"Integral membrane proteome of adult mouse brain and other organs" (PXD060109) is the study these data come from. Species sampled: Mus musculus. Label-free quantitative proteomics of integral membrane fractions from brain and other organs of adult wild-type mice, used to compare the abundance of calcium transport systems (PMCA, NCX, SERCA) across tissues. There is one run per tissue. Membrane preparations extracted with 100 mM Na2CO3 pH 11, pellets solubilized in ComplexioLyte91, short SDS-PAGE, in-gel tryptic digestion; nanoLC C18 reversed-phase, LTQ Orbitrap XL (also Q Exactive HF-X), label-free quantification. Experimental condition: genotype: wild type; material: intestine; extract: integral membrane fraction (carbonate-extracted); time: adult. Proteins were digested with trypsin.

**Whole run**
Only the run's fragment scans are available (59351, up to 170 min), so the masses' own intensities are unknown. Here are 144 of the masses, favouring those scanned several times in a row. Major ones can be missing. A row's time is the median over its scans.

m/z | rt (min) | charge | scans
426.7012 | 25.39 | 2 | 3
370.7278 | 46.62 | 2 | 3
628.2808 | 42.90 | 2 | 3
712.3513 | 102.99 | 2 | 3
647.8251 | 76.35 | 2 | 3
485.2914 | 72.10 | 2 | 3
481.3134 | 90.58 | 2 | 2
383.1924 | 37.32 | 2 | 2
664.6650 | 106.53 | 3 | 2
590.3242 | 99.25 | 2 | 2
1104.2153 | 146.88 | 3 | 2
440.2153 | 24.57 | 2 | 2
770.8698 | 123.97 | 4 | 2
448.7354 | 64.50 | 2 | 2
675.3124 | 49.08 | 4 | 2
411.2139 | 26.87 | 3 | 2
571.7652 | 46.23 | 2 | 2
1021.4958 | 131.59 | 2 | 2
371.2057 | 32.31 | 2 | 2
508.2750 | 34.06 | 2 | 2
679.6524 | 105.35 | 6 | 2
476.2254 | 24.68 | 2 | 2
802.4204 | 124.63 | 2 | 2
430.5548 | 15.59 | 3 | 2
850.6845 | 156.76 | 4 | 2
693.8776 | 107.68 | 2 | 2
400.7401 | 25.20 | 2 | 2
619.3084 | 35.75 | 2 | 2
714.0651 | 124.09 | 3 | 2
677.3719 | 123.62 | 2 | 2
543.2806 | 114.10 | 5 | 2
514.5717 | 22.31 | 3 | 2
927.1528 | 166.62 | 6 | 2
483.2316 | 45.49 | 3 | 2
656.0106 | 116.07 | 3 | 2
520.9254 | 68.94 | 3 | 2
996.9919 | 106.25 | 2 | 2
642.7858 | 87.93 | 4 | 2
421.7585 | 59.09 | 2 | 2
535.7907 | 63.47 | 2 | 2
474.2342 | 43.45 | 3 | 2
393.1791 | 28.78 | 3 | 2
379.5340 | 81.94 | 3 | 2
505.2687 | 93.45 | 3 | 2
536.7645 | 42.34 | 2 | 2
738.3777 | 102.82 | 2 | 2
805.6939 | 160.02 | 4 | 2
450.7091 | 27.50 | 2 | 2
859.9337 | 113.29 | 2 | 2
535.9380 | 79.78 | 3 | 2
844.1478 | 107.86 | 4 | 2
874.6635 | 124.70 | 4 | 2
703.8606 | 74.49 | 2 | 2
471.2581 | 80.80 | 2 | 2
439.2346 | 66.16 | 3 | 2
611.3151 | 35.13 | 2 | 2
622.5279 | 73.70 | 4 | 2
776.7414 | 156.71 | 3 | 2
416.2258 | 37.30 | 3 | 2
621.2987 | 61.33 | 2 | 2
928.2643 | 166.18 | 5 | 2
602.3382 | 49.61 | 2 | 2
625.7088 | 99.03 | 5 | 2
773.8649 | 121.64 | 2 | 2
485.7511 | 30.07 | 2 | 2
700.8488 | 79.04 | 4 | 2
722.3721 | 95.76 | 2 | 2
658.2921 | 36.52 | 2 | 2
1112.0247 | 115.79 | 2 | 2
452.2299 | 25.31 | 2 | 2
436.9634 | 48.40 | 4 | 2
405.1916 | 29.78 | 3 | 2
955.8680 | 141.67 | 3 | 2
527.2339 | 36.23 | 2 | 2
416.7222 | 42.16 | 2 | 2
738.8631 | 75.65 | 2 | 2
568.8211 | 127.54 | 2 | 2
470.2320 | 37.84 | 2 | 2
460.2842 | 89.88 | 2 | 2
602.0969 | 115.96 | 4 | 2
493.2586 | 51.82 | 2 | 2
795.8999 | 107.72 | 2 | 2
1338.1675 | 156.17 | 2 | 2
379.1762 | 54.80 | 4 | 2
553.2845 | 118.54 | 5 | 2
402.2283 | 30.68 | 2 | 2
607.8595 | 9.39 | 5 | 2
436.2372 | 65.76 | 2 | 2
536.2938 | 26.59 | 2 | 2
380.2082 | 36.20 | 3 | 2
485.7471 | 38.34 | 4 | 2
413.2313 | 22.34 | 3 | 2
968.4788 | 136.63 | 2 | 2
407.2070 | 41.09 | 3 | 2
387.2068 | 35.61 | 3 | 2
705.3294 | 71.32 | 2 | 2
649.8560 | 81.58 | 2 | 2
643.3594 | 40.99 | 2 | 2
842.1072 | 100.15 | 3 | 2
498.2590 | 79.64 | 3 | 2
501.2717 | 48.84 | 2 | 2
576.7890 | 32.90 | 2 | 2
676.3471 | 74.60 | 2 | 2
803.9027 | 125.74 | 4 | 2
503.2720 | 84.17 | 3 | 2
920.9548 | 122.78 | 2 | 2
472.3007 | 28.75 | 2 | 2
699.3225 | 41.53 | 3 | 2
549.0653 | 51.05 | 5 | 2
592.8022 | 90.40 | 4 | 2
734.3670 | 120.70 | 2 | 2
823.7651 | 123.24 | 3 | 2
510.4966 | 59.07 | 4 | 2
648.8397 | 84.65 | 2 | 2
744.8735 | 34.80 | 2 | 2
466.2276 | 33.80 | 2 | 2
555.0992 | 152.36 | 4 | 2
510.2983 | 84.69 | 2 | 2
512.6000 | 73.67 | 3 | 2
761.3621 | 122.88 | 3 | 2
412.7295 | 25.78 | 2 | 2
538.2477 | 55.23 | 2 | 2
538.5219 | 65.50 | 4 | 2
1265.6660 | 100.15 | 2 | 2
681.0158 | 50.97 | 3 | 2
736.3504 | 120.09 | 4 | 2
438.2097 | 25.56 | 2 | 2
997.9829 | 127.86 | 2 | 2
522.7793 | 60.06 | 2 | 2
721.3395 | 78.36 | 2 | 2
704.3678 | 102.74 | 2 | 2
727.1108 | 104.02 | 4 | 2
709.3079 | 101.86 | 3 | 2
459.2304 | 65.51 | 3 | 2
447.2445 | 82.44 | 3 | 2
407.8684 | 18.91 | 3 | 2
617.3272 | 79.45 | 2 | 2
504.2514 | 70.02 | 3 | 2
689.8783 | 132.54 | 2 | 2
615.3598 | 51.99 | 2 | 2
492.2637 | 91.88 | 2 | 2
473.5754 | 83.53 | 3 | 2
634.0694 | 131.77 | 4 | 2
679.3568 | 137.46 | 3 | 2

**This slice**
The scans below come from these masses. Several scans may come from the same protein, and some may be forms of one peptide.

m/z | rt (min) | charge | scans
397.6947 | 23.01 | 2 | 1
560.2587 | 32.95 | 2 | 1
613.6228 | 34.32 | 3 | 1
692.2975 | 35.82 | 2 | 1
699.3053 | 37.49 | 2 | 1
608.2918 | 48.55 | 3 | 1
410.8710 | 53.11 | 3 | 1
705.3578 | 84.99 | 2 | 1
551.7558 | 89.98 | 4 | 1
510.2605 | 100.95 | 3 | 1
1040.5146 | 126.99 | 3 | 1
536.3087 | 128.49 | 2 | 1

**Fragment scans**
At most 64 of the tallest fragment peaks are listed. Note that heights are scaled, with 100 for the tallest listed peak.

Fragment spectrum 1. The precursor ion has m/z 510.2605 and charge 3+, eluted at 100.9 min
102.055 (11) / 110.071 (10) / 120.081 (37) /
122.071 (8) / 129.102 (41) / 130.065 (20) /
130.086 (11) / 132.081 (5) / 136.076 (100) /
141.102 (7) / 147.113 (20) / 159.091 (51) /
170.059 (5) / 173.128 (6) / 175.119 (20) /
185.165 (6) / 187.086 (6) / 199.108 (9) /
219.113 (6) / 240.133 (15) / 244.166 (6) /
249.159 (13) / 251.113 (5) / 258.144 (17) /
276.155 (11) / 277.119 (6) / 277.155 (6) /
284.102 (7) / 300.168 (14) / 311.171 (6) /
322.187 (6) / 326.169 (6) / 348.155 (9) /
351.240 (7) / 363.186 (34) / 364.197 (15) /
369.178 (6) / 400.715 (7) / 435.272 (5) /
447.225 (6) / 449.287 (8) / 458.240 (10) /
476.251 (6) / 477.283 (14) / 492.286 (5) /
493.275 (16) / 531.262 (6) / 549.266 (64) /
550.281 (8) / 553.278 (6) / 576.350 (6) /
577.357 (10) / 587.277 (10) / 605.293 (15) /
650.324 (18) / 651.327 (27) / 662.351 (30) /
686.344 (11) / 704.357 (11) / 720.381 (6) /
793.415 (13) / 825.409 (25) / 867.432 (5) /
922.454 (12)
First choice: EKAFEVYIWSEK [99%]
Protein: Intercellular adhesion molecule 2 (Icam2, P35330)
Fragment annotation: y1 +K (147.113); y2 +E (276.155); y3 +S (363.186); y4 +W (549.266); y5 +I (662.351); y6 +Y (825.409); b2 +EK (258.144); b4 +AF (476.251); b5 +E (605.293); b6 +V (704.357); b7 +Y (867.432); y1-18 (129.102); y1-17 (130.086); y4-18 (531.262); b2-18 (240.133); b3-18 (311.171); b4-18 (458.240); b5-18 (587.277); b6-18 (686.344); a1 (102.055); int AF (219.113); int YI-28 (249.159); int FE (277.119); int YI (277.155); int IW (300.168); int AFE (348.155); int AFEV (447.225); imm F (120.081); imm Y (136.076); imm W (159.091)

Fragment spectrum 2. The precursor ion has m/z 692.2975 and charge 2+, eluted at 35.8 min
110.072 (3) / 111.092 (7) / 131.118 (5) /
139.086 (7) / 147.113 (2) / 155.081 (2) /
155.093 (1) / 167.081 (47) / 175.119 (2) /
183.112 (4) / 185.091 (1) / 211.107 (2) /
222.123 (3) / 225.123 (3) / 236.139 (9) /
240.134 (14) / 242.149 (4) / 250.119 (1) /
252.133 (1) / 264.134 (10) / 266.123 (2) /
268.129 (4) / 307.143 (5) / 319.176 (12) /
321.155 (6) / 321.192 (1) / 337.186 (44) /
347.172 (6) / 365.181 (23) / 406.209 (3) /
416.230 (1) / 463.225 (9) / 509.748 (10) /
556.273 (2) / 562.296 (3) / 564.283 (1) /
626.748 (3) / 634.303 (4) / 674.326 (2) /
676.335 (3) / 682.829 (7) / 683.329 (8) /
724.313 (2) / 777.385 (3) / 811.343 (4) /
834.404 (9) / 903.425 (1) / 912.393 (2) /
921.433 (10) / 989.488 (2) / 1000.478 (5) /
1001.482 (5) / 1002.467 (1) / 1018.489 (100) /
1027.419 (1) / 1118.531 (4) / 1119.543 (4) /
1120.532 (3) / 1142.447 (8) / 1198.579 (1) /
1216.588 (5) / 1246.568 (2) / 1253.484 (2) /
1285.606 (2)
First choice: LQDDTSC(cam)SAVC(cam)K [90%]
Protein: Tetraspanin-31 (Tspan31, Q9CQ88)
Fragment annotation: y1 +K (147.113); y2 +C(cam) (307.143); y3 +V (406.209); y5 +SA (564.283); y6 +C(cam) (724.313); y7 +S (811.343); y8 +T (912.393); y9 +D (1027.419); y10 +D (1142.447); b2 +LQ (242.149); y11-17 (1253.484); y11-18^2 (626.748); b2-17 (225.123)

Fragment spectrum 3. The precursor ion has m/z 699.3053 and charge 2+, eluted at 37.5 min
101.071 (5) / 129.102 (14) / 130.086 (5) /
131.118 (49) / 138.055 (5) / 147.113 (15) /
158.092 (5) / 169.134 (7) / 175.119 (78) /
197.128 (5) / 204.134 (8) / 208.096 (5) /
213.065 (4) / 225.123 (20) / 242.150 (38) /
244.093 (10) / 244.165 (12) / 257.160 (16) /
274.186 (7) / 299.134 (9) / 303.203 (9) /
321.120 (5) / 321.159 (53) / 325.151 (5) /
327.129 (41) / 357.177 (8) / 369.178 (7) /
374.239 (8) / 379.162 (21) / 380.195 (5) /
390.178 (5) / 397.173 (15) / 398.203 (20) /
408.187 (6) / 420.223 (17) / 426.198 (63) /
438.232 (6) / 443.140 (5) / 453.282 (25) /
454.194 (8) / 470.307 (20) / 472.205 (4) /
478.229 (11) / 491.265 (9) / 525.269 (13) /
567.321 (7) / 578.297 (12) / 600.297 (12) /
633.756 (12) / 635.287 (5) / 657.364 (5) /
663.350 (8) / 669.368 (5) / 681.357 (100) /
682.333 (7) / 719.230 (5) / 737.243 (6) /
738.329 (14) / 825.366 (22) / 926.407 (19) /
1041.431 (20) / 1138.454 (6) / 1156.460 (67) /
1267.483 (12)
Compared with scan 2, the neutral mass is about 14.02 Da heavier. Shared peaks include that scan's b2 and y1. Shifted by that mass: scan 2's y2 to 321.159, y3 to 420.223, y5 to 578.297, y6 to 738.329, y7 to 825.366.
First choice: LQDDTSC(cam)SAVC(pam)K [90%]
Protein: Tetraspanin-31 (Tspan31, Q9CQ88)
Fragment annotation: y1 +K (147.113); y2 +C(pam) (321.159); y3 +V (420.223); y4 +A (491.265); y5 +S (578.297); y6 +C(cam) (738.329); y7 +S (825.366); y8 +T (926.407); y9 +D (1041.431); y10 +D (1156.460); b2 +LQ (242.150); b3 +D (357.177); b4 +D (472.205); y1-18 (129.102); y1-17 (130.086); y10-18 (1138.454); y11-17 (1267.483); y11-18^2 (633.756); b2-17 (225.123); b4-18 (454.194); imm Q (101.071)

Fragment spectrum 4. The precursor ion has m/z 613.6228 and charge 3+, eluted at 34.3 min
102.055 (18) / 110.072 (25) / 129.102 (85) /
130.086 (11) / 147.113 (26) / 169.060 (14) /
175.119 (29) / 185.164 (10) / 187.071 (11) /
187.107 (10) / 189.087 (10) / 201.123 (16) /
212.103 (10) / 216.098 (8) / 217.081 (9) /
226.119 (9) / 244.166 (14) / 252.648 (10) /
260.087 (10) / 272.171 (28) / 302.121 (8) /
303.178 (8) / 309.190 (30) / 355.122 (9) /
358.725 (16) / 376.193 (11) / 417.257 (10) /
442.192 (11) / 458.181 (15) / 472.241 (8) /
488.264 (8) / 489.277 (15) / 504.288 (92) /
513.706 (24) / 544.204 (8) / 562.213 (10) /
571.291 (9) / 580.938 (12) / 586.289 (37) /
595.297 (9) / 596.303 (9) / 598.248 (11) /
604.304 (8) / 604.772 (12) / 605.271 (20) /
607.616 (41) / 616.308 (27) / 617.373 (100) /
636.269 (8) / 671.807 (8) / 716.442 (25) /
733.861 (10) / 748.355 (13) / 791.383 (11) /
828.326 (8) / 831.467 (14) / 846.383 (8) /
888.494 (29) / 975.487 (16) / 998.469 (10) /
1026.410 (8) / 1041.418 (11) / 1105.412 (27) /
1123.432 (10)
First choice: EGADDKM(ox)TSGDVLSNRK [99%]
Protein: Golgi-resident adenosine 3',5'-bisphosphate 3'-phosphatase (Bpnt2, Q80V26)
Fragment annotation: y1 +K (147.113); y3 +NR (417.257); y4 +S (504.288); y4^2 (252.648); y5 +L (617.373); y5^2 (309.190); y6 +V (716.442); y6^2 (358.725); y7 +D (831.467); y8 +G (888.494); y9^2 +S (488.264); y13^2 (733.861); y14^2 +D (791.383); b2 +EG (187.071); b11^2 (562.213); y1-18 (129.102); y1-17 (130.086); b2-18 (169.060); b4-18 (355.122); b6-18 (598.248); b11-18 (1105.412); a1 (102.055); parent-18^3 (607.616); int TS (189.087); int LS (201.123); int SGD (260.087)

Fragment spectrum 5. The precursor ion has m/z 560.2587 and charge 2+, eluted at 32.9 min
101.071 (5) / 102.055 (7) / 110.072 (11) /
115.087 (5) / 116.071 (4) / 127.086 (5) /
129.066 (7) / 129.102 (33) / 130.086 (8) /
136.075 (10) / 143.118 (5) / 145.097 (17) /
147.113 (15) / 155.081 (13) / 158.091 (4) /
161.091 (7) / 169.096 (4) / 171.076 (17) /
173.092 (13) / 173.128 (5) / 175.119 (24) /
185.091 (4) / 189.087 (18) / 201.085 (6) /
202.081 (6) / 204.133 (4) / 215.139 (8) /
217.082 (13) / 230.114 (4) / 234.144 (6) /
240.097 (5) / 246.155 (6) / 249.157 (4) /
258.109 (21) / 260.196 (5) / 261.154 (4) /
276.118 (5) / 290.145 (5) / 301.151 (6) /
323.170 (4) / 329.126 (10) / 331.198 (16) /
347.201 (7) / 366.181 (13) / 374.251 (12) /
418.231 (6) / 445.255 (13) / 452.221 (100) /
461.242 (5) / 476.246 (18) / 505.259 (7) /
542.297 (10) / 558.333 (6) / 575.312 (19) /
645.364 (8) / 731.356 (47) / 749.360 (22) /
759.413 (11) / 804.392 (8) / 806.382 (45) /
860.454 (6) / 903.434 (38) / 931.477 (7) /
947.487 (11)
First choice: TDPGC(pam)VETAR [90%]
Protein: GTPase IMAP family member 1 (Gimap1, P70224)
Fragment annotation: y1 +R (175.119); y2 +A (246.155); y3 +T (347.201); y4 +E (476.246); y5 +V (575.312); y6 +C(pam) (749.360); y7 +G (806.382); y8 +P (903.434); y8^2 (452.221); b2 +TD (217.082); y1-17 (158.091); y6-18 (731.356); y6-18^2 (366.181); a2 (189.087); int PG-28 (127.086); int TA-28 (145.097); int PG (155.081); int TA (173.092); int PGC(pam) (329.126); imm E (102.055)

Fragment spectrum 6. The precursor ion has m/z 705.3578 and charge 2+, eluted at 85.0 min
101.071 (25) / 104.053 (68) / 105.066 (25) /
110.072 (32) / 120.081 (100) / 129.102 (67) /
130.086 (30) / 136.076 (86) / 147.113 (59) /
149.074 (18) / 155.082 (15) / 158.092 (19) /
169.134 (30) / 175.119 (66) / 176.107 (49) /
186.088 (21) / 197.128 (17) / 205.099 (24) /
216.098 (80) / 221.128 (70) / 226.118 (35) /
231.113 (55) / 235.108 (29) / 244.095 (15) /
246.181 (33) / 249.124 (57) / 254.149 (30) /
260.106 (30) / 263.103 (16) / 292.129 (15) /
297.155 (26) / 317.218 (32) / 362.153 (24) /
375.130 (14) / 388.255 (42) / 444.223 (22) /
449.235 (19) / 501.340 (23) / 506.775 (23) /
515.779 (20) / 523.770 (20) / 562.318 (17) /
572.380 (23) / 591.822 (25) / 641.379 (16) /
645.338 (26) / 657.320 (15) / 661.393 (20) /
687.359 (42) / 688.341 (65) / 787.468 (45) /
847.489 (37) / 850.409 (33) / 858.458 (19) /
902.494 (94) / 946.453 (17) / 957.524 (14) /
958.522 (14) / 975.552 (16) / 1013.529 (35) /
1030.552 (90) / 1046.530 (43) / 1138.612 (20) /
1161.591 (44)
First choice: FTMQDSQALAAVK [99%]
Protein: GTPase IMAP family member 1 (Gimap1, P70224)
Fragment annotation: y1 +K (147.113); y2 +V (246.181); y3 +A (317.218); y4 +A (388.255); y5 +L (501.340); y6 +A (572.380); y8 +SQ (787.468); y9 +D (902.494); y10 +Q (1030.552); y10^2 (515.779); y11 +M (1161.591); b2 +FT (249.124); y1-18 (129.102); y1-17 (130.086); y10-17 (1013.529); y10-18^2 (506.775); b2-18 (231.113); b3-18 (362.153); a2 (221.128); int SQ (216.098); int QD (244.095); int MQ (260.106); int MQD (375.130); imm Q (101.071); imm M (104.053); imm F (120.081)

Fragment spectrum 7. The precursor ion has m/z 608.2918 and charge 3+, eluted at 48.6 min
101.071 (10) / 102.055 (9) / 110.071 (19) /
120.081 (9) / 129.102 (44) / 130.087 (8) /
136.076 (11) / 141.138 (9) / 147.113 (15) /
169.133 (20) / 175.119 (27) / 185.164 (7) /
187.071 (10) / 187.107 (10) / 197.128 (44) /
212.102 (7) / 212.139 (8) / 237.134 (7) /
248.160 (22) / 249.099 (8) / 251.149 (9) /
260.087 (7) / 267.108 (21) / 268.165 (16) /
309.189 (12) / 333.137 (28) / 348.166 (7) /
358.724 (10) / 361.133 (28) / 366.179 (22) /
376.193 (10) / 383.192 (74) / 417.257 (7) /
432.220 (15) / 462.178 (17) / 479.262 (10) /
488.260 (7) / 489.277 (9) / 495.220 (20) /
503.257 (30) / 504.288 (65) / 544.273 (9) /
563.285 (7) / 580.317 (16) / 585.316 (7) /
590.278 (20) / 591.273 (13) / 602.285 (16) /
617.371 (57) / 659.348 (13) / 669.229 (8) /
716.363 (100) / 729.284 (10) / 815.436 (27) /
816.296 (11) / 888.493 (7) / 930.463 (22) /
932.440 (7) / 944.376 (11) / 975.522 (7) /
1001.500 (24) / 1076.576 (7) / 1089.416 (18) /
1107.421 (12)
Compared with scan 4, this peptide measures about 15.99 Da lighter. The peaks in common include scan 4's y1, y3, y4, y5, y5^2, y6^2, y8 and y9^2.
First choice: EGADDKMTSGDVLSNRK [99%]
Protein: Golgi-resident adenosine 3',5'-bisphosphate 3'-phosphatase (Bpnt2, Q80V26)
Fragment annotation: y1 +K (147.113); y3 +NR (417.257); y4 +S (504.288); y5 +L (617.371); y5^2 (309.189); y6^2 +V (358.724); y8 +GD (888.493); y9 +S (975.522); y9^2 (488.260); y10 +T (1076.576); b2 +EG (187.071); b11 (1107.421); y1-18 (129.102); y1-17 (130.087); y9-18^2 (479.262); y12-18^2 (659.348); b7-18 (729.284); b11-18 (1089.416); a1 (102.055); parent-18^3 (602.285); int SGD (260.087); int TSGD (361.133)

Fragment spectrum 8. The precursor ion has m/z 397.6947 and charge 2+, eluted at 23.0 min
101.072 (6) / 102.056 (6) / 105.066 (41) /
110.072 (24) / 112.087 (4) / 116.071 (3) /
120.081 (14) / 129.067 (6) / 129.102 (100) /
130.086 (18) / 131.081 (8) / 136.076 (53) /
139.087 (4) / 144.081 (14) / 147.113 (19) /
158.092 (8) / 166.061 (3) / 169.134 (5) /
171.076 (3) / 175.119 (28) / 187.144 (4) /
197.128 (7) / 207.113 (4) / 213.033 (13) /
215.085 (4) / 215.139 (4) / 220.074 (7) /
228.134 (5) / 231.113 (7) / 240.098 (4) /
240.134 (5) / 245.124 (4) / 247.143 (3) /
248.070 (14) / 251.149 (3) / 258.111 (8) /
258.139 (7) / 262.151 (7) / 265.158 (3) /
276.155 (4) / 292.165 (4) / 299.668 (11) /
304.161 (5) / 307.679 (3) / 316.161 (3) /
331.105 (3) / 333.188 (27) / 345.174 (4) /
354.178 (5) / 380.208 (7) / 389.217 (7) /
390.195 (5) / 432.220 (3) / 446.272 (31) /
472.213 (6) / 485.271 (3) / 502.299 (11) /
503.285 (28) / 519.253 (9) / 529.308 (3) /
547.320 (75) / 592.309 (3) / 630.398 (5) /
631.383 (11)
First choice: SC(cam)TLASR [99%]
Protein: GTPase IMAP family member 1 (Gimap1, P70224)
Fragment annotation: y1 +R (175.119); y2 +S (262.151); y3 +A (333.188); y4 +L (446.272); y5 +T (547.320); y6^2 +C(cam) (354.178); b2 +SC(cam) (248.070); y1-17 (158.092); y2-17 (245.124); y3-17 (316.161); y5-18 (529.308); y5-18^2 (265.158); y6-18^2 (345.174); b3-18 (331.105); a2 (220.074); imm R-17 (112.087)

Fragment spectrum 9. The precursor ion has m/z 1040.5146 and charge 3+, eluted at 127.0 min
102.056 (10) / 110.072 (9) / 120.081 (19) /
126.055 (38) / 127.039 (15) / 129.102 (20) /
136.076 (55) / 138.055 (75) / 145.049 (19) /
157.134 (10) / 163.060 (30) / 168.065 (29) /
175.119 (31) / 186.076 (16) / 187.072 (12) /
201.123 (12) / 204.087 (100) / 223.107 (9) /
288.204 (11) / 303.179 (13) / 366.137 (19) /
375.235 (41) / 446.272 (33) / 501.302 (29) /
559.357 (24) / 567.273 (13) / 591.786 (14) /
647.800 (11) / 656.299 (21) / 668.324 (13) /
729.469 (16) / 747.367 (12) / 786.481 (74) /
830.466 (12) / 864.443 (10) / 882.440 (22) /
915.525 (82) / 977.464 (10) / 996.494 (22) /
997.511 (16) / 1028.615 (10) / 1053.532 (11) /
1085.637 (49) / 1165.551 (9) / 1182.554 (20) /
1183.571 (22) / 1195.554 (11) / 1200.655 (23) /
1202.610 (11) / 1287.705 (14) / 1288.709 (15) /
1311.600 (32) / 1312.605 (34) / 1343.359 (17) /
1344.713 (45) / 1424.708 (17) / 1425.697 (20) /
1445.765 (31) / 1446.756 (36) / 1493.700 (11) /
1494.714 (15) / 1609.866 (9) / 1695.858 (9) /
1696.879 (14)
First choice: ALGGHMTTLNGEEISYTGSDGIEGGLLASIR [99%]
Protein: Golgi-resident adenosine 3',5'-bisphosphate 3'-phosphatase (Bpnt2, Q80V26)
Fragment annotation: y1 +R (175.119); y2 +I (288.204); y3 +S (375.235); y4 +A (446.272); y5 +L (559.357); y7 +GL (729.469); y8 +G (786.481); y9 +E (915.525); y10 +I (1028.615); y11 +G (1085.637); y12 +D (1200.655); y13 +S (1287.705); y14 +G (1344.713); y15 +T (1445.765); y17 +SY (1695.858); b6 (567.273); b7 +T (668.324); b9 +TL (882.440); b10 +N (996.494); b11 +G (1053.532); b12 +E (1182.554); b12^2 (591.786); b13 +E (1311.600); b13^2 (656.299); b14 +I (1424.708); b9-18 (864.443); b12-17 (1165.551); b13-17^2 (647.800); b15-18 (1493.700); b15-17 (1494.714); b15-18^2 (747.367); a2 (157.134); int GE (187.072); int IS (201.123); imm E (102.056); imm H (110.072); imm Y (136.076); y13+i (1288.709); b13+i (1312.605); y15+i (1446.756)

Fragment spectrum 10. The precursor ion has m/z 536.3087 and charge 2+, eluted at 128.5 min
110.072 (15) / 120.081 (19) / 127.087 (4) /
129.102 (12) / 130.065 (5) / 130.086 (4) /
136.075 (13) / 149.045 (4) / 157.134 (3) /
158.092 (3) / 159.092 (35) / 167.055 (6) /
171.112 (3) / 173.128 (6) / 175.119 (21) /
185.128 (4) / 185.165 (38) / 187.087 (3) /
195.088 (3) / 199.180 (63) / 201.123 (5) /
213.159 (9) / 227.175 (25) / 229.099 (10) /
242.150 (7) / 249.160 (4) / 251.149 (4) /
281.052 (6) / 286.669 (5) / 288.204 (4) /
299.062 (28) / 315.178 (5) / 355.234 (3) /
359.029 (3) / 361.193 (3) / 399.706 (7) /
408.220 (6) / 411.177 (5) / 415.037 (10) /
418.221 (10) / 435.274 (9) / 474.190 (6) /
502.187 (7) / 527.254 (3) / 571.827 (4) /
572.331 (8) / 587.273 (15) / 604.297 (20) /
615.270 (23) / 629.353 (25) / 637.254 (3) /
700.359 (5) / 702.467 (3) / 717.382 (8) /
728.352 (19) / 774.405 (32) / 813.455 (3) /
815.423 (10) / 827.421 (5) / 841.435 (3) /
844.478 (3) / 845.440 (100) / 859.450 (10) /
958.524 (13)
First choice: LLAGLWGWR [99%]
Protein: GTPase IMAP family member 1 (Gimap1, P70224)
Fragment annotation: y1 +R (175.119); y3 +GW (418.221); y4 +W (604.297); y5 +L (717.382); y6 +G (774.405); y7 +A (845.440); y8 +L (958.524); b2 +LL (227.175); b4 +AG (355.234); y1-17 (158.092); y4-17 (587.273); y5-17 (700.359); a2 (199.180); int LA-28 (157.134); int GL (171.112); int LA (185.128); int LAG (242.150); imm W (159.092)

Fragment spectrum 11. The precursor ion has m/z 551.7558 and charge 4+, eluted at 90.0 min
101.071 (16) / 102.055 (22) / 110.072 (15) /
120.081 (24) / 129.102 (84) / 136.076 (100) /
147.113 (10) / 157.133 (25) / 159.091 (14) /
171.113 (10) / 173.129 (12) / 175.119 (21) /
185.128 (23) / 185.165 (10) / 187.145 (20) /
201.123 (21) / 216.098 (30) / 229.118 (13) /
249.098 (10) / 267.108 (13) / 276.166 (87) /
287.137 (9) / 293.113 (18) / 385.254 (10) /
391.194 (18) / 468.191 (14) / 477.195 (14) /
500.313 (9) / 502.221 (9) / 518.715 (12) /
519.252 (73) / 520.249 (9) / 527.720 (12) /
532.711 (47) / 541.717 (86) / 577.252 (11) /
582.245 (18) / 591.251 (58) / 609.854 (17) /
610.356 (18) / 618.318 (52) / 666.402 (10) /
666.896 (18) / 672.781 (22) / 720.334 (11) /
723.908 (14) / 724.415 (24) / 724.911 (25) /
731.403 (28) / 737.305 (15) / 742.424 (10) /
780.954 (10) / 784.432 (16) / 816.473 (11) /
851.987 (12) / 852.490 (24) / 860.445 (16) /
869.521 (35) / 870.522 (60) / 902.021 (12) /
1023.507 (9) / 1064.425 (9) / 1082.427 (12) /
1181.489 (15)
First choice: EHGGAHYSNEVYELVQDTR [99%]
Protein: GTPase IMAP family member 1 (Gimap1, P70224)
Fragment annotation: y1 +R (175.119); y2 +T (276.166); y3 +D (391.194); y4 +Q (519.252); y5 +V (618.318); y6 +L (731.403); y7 +E (860.445); y8 +Y (1023.507); b2 +EH (267.108); b9^2 (477.195); b10 +E (1082.427); b10^2 (541.717); b11 +V (1181.489); b11^2 (591.251); b12^2 +Y (672.781); b13^2 +E (737.305); y4-17 (502.221); b2-18 (249.098); b9-18^2 (468.191); b10-18 (1064.425); b10-18^2 (532.711); b11-18^2 (582.245); a1 (102.055); int EV-28 (201.123); int EV (229.118); int YE (293.113); imm Q (101.071); imm H (110.072); imm Y (136.076)

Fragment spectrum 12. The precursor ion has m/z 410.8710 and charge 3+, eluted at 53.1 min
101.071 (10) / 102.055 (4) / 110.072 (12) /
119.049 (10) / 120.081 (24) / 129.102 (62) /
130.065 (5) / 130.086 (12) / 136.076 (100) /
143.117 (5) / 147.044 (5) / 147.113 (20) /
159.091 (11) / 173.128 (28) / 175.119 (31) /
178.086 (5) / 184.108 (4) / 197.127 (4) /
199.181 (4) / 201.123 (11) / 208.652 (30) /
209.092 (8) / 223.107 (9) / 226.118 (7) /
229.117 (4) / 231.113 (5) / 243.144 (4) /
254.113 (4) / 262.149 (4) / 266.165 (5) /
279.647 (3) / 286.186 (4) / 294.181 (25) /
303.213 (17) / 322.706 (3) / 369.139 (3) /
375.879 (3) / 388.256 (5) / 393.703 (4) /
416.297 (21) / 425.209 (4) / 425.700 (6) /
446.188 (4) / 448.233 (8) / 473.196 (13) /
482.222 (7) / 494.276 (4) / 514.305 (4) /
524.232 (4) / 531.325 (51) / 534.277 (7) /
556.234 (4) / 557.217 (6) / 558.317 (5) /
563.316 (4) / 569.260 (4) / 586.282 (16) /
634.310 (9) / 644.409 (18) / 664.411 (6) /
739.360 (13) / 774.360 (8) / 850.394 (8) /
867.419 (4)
First choice: YSLQSKDDFK [99%]
Protein: Glypican-4 (Gpc4, P51655)
Fragment annotation: y1 +K (147.113); y2 +F (294.181); y4 +DD (524.232); y6 +SK (739.360); y7 +Q (867.419); y9^2 +SL (534.277); y1-18 (129.102); y1-17 (130.086); y7-17 (850.394); y7-18^2 (425.209); y7-17^2 (425.700); a2 (223.107); int SKDD (446.188); imm Q (101.071); imm F (120.081); imm Y (136.076)

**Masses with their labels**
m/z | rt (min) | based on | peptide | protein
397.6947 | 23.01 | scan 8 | SC(cam)TLASR | Gimap1
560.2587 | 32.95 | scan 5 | TDPGC(pam)VETAR | Gimap1
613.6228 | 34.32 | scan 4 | EGADDKM(ox)TSGDVLSNRK | Bpnt2
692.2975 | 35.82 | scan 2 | LQDDTSC(cam)SAVC(cam)K | Tspan31
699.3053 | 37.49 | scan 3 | LQDDTSC(cam)SAVC(pam)K | Tspan31
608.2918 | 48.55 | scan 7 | EGADDKMTSGDVLSNRK | Bpnt2
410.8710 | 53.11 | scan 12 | YSLQSKDDFK | Gpc4
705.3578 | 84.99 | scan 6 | FTMQDSQALAAVK | Gimap1
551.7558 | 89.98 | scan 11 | EHGGAHYSNEVYELVQDTR | Gimap1
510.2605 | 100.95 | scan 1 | EKAFEVYIWSEK | Icam2
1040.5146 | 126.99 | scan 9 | ALGGHMTTLNGEEISYTGSDGIEGGLLASIR | Bpnt2
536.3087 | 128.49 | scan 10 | LLAGLWGWR | Gimap1

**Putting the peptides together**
- Scans 4, 7 and 9: 2 peptides of Golgi-resident adenosine 3',5'-bisphosphate 3'-phosphatase (Bpnt2, Q80V26). These scans cover residues 98-114 and 308-338 of its 356 residues.
- Scans 5, 6, 8, 10 and 11: 5 peptides of GTPase IMAP family member 1 (Gimap1, P70224). These scans cover residues 41-47, 70-79, 100-112, 190-208 and 233-241 of its 277 residues.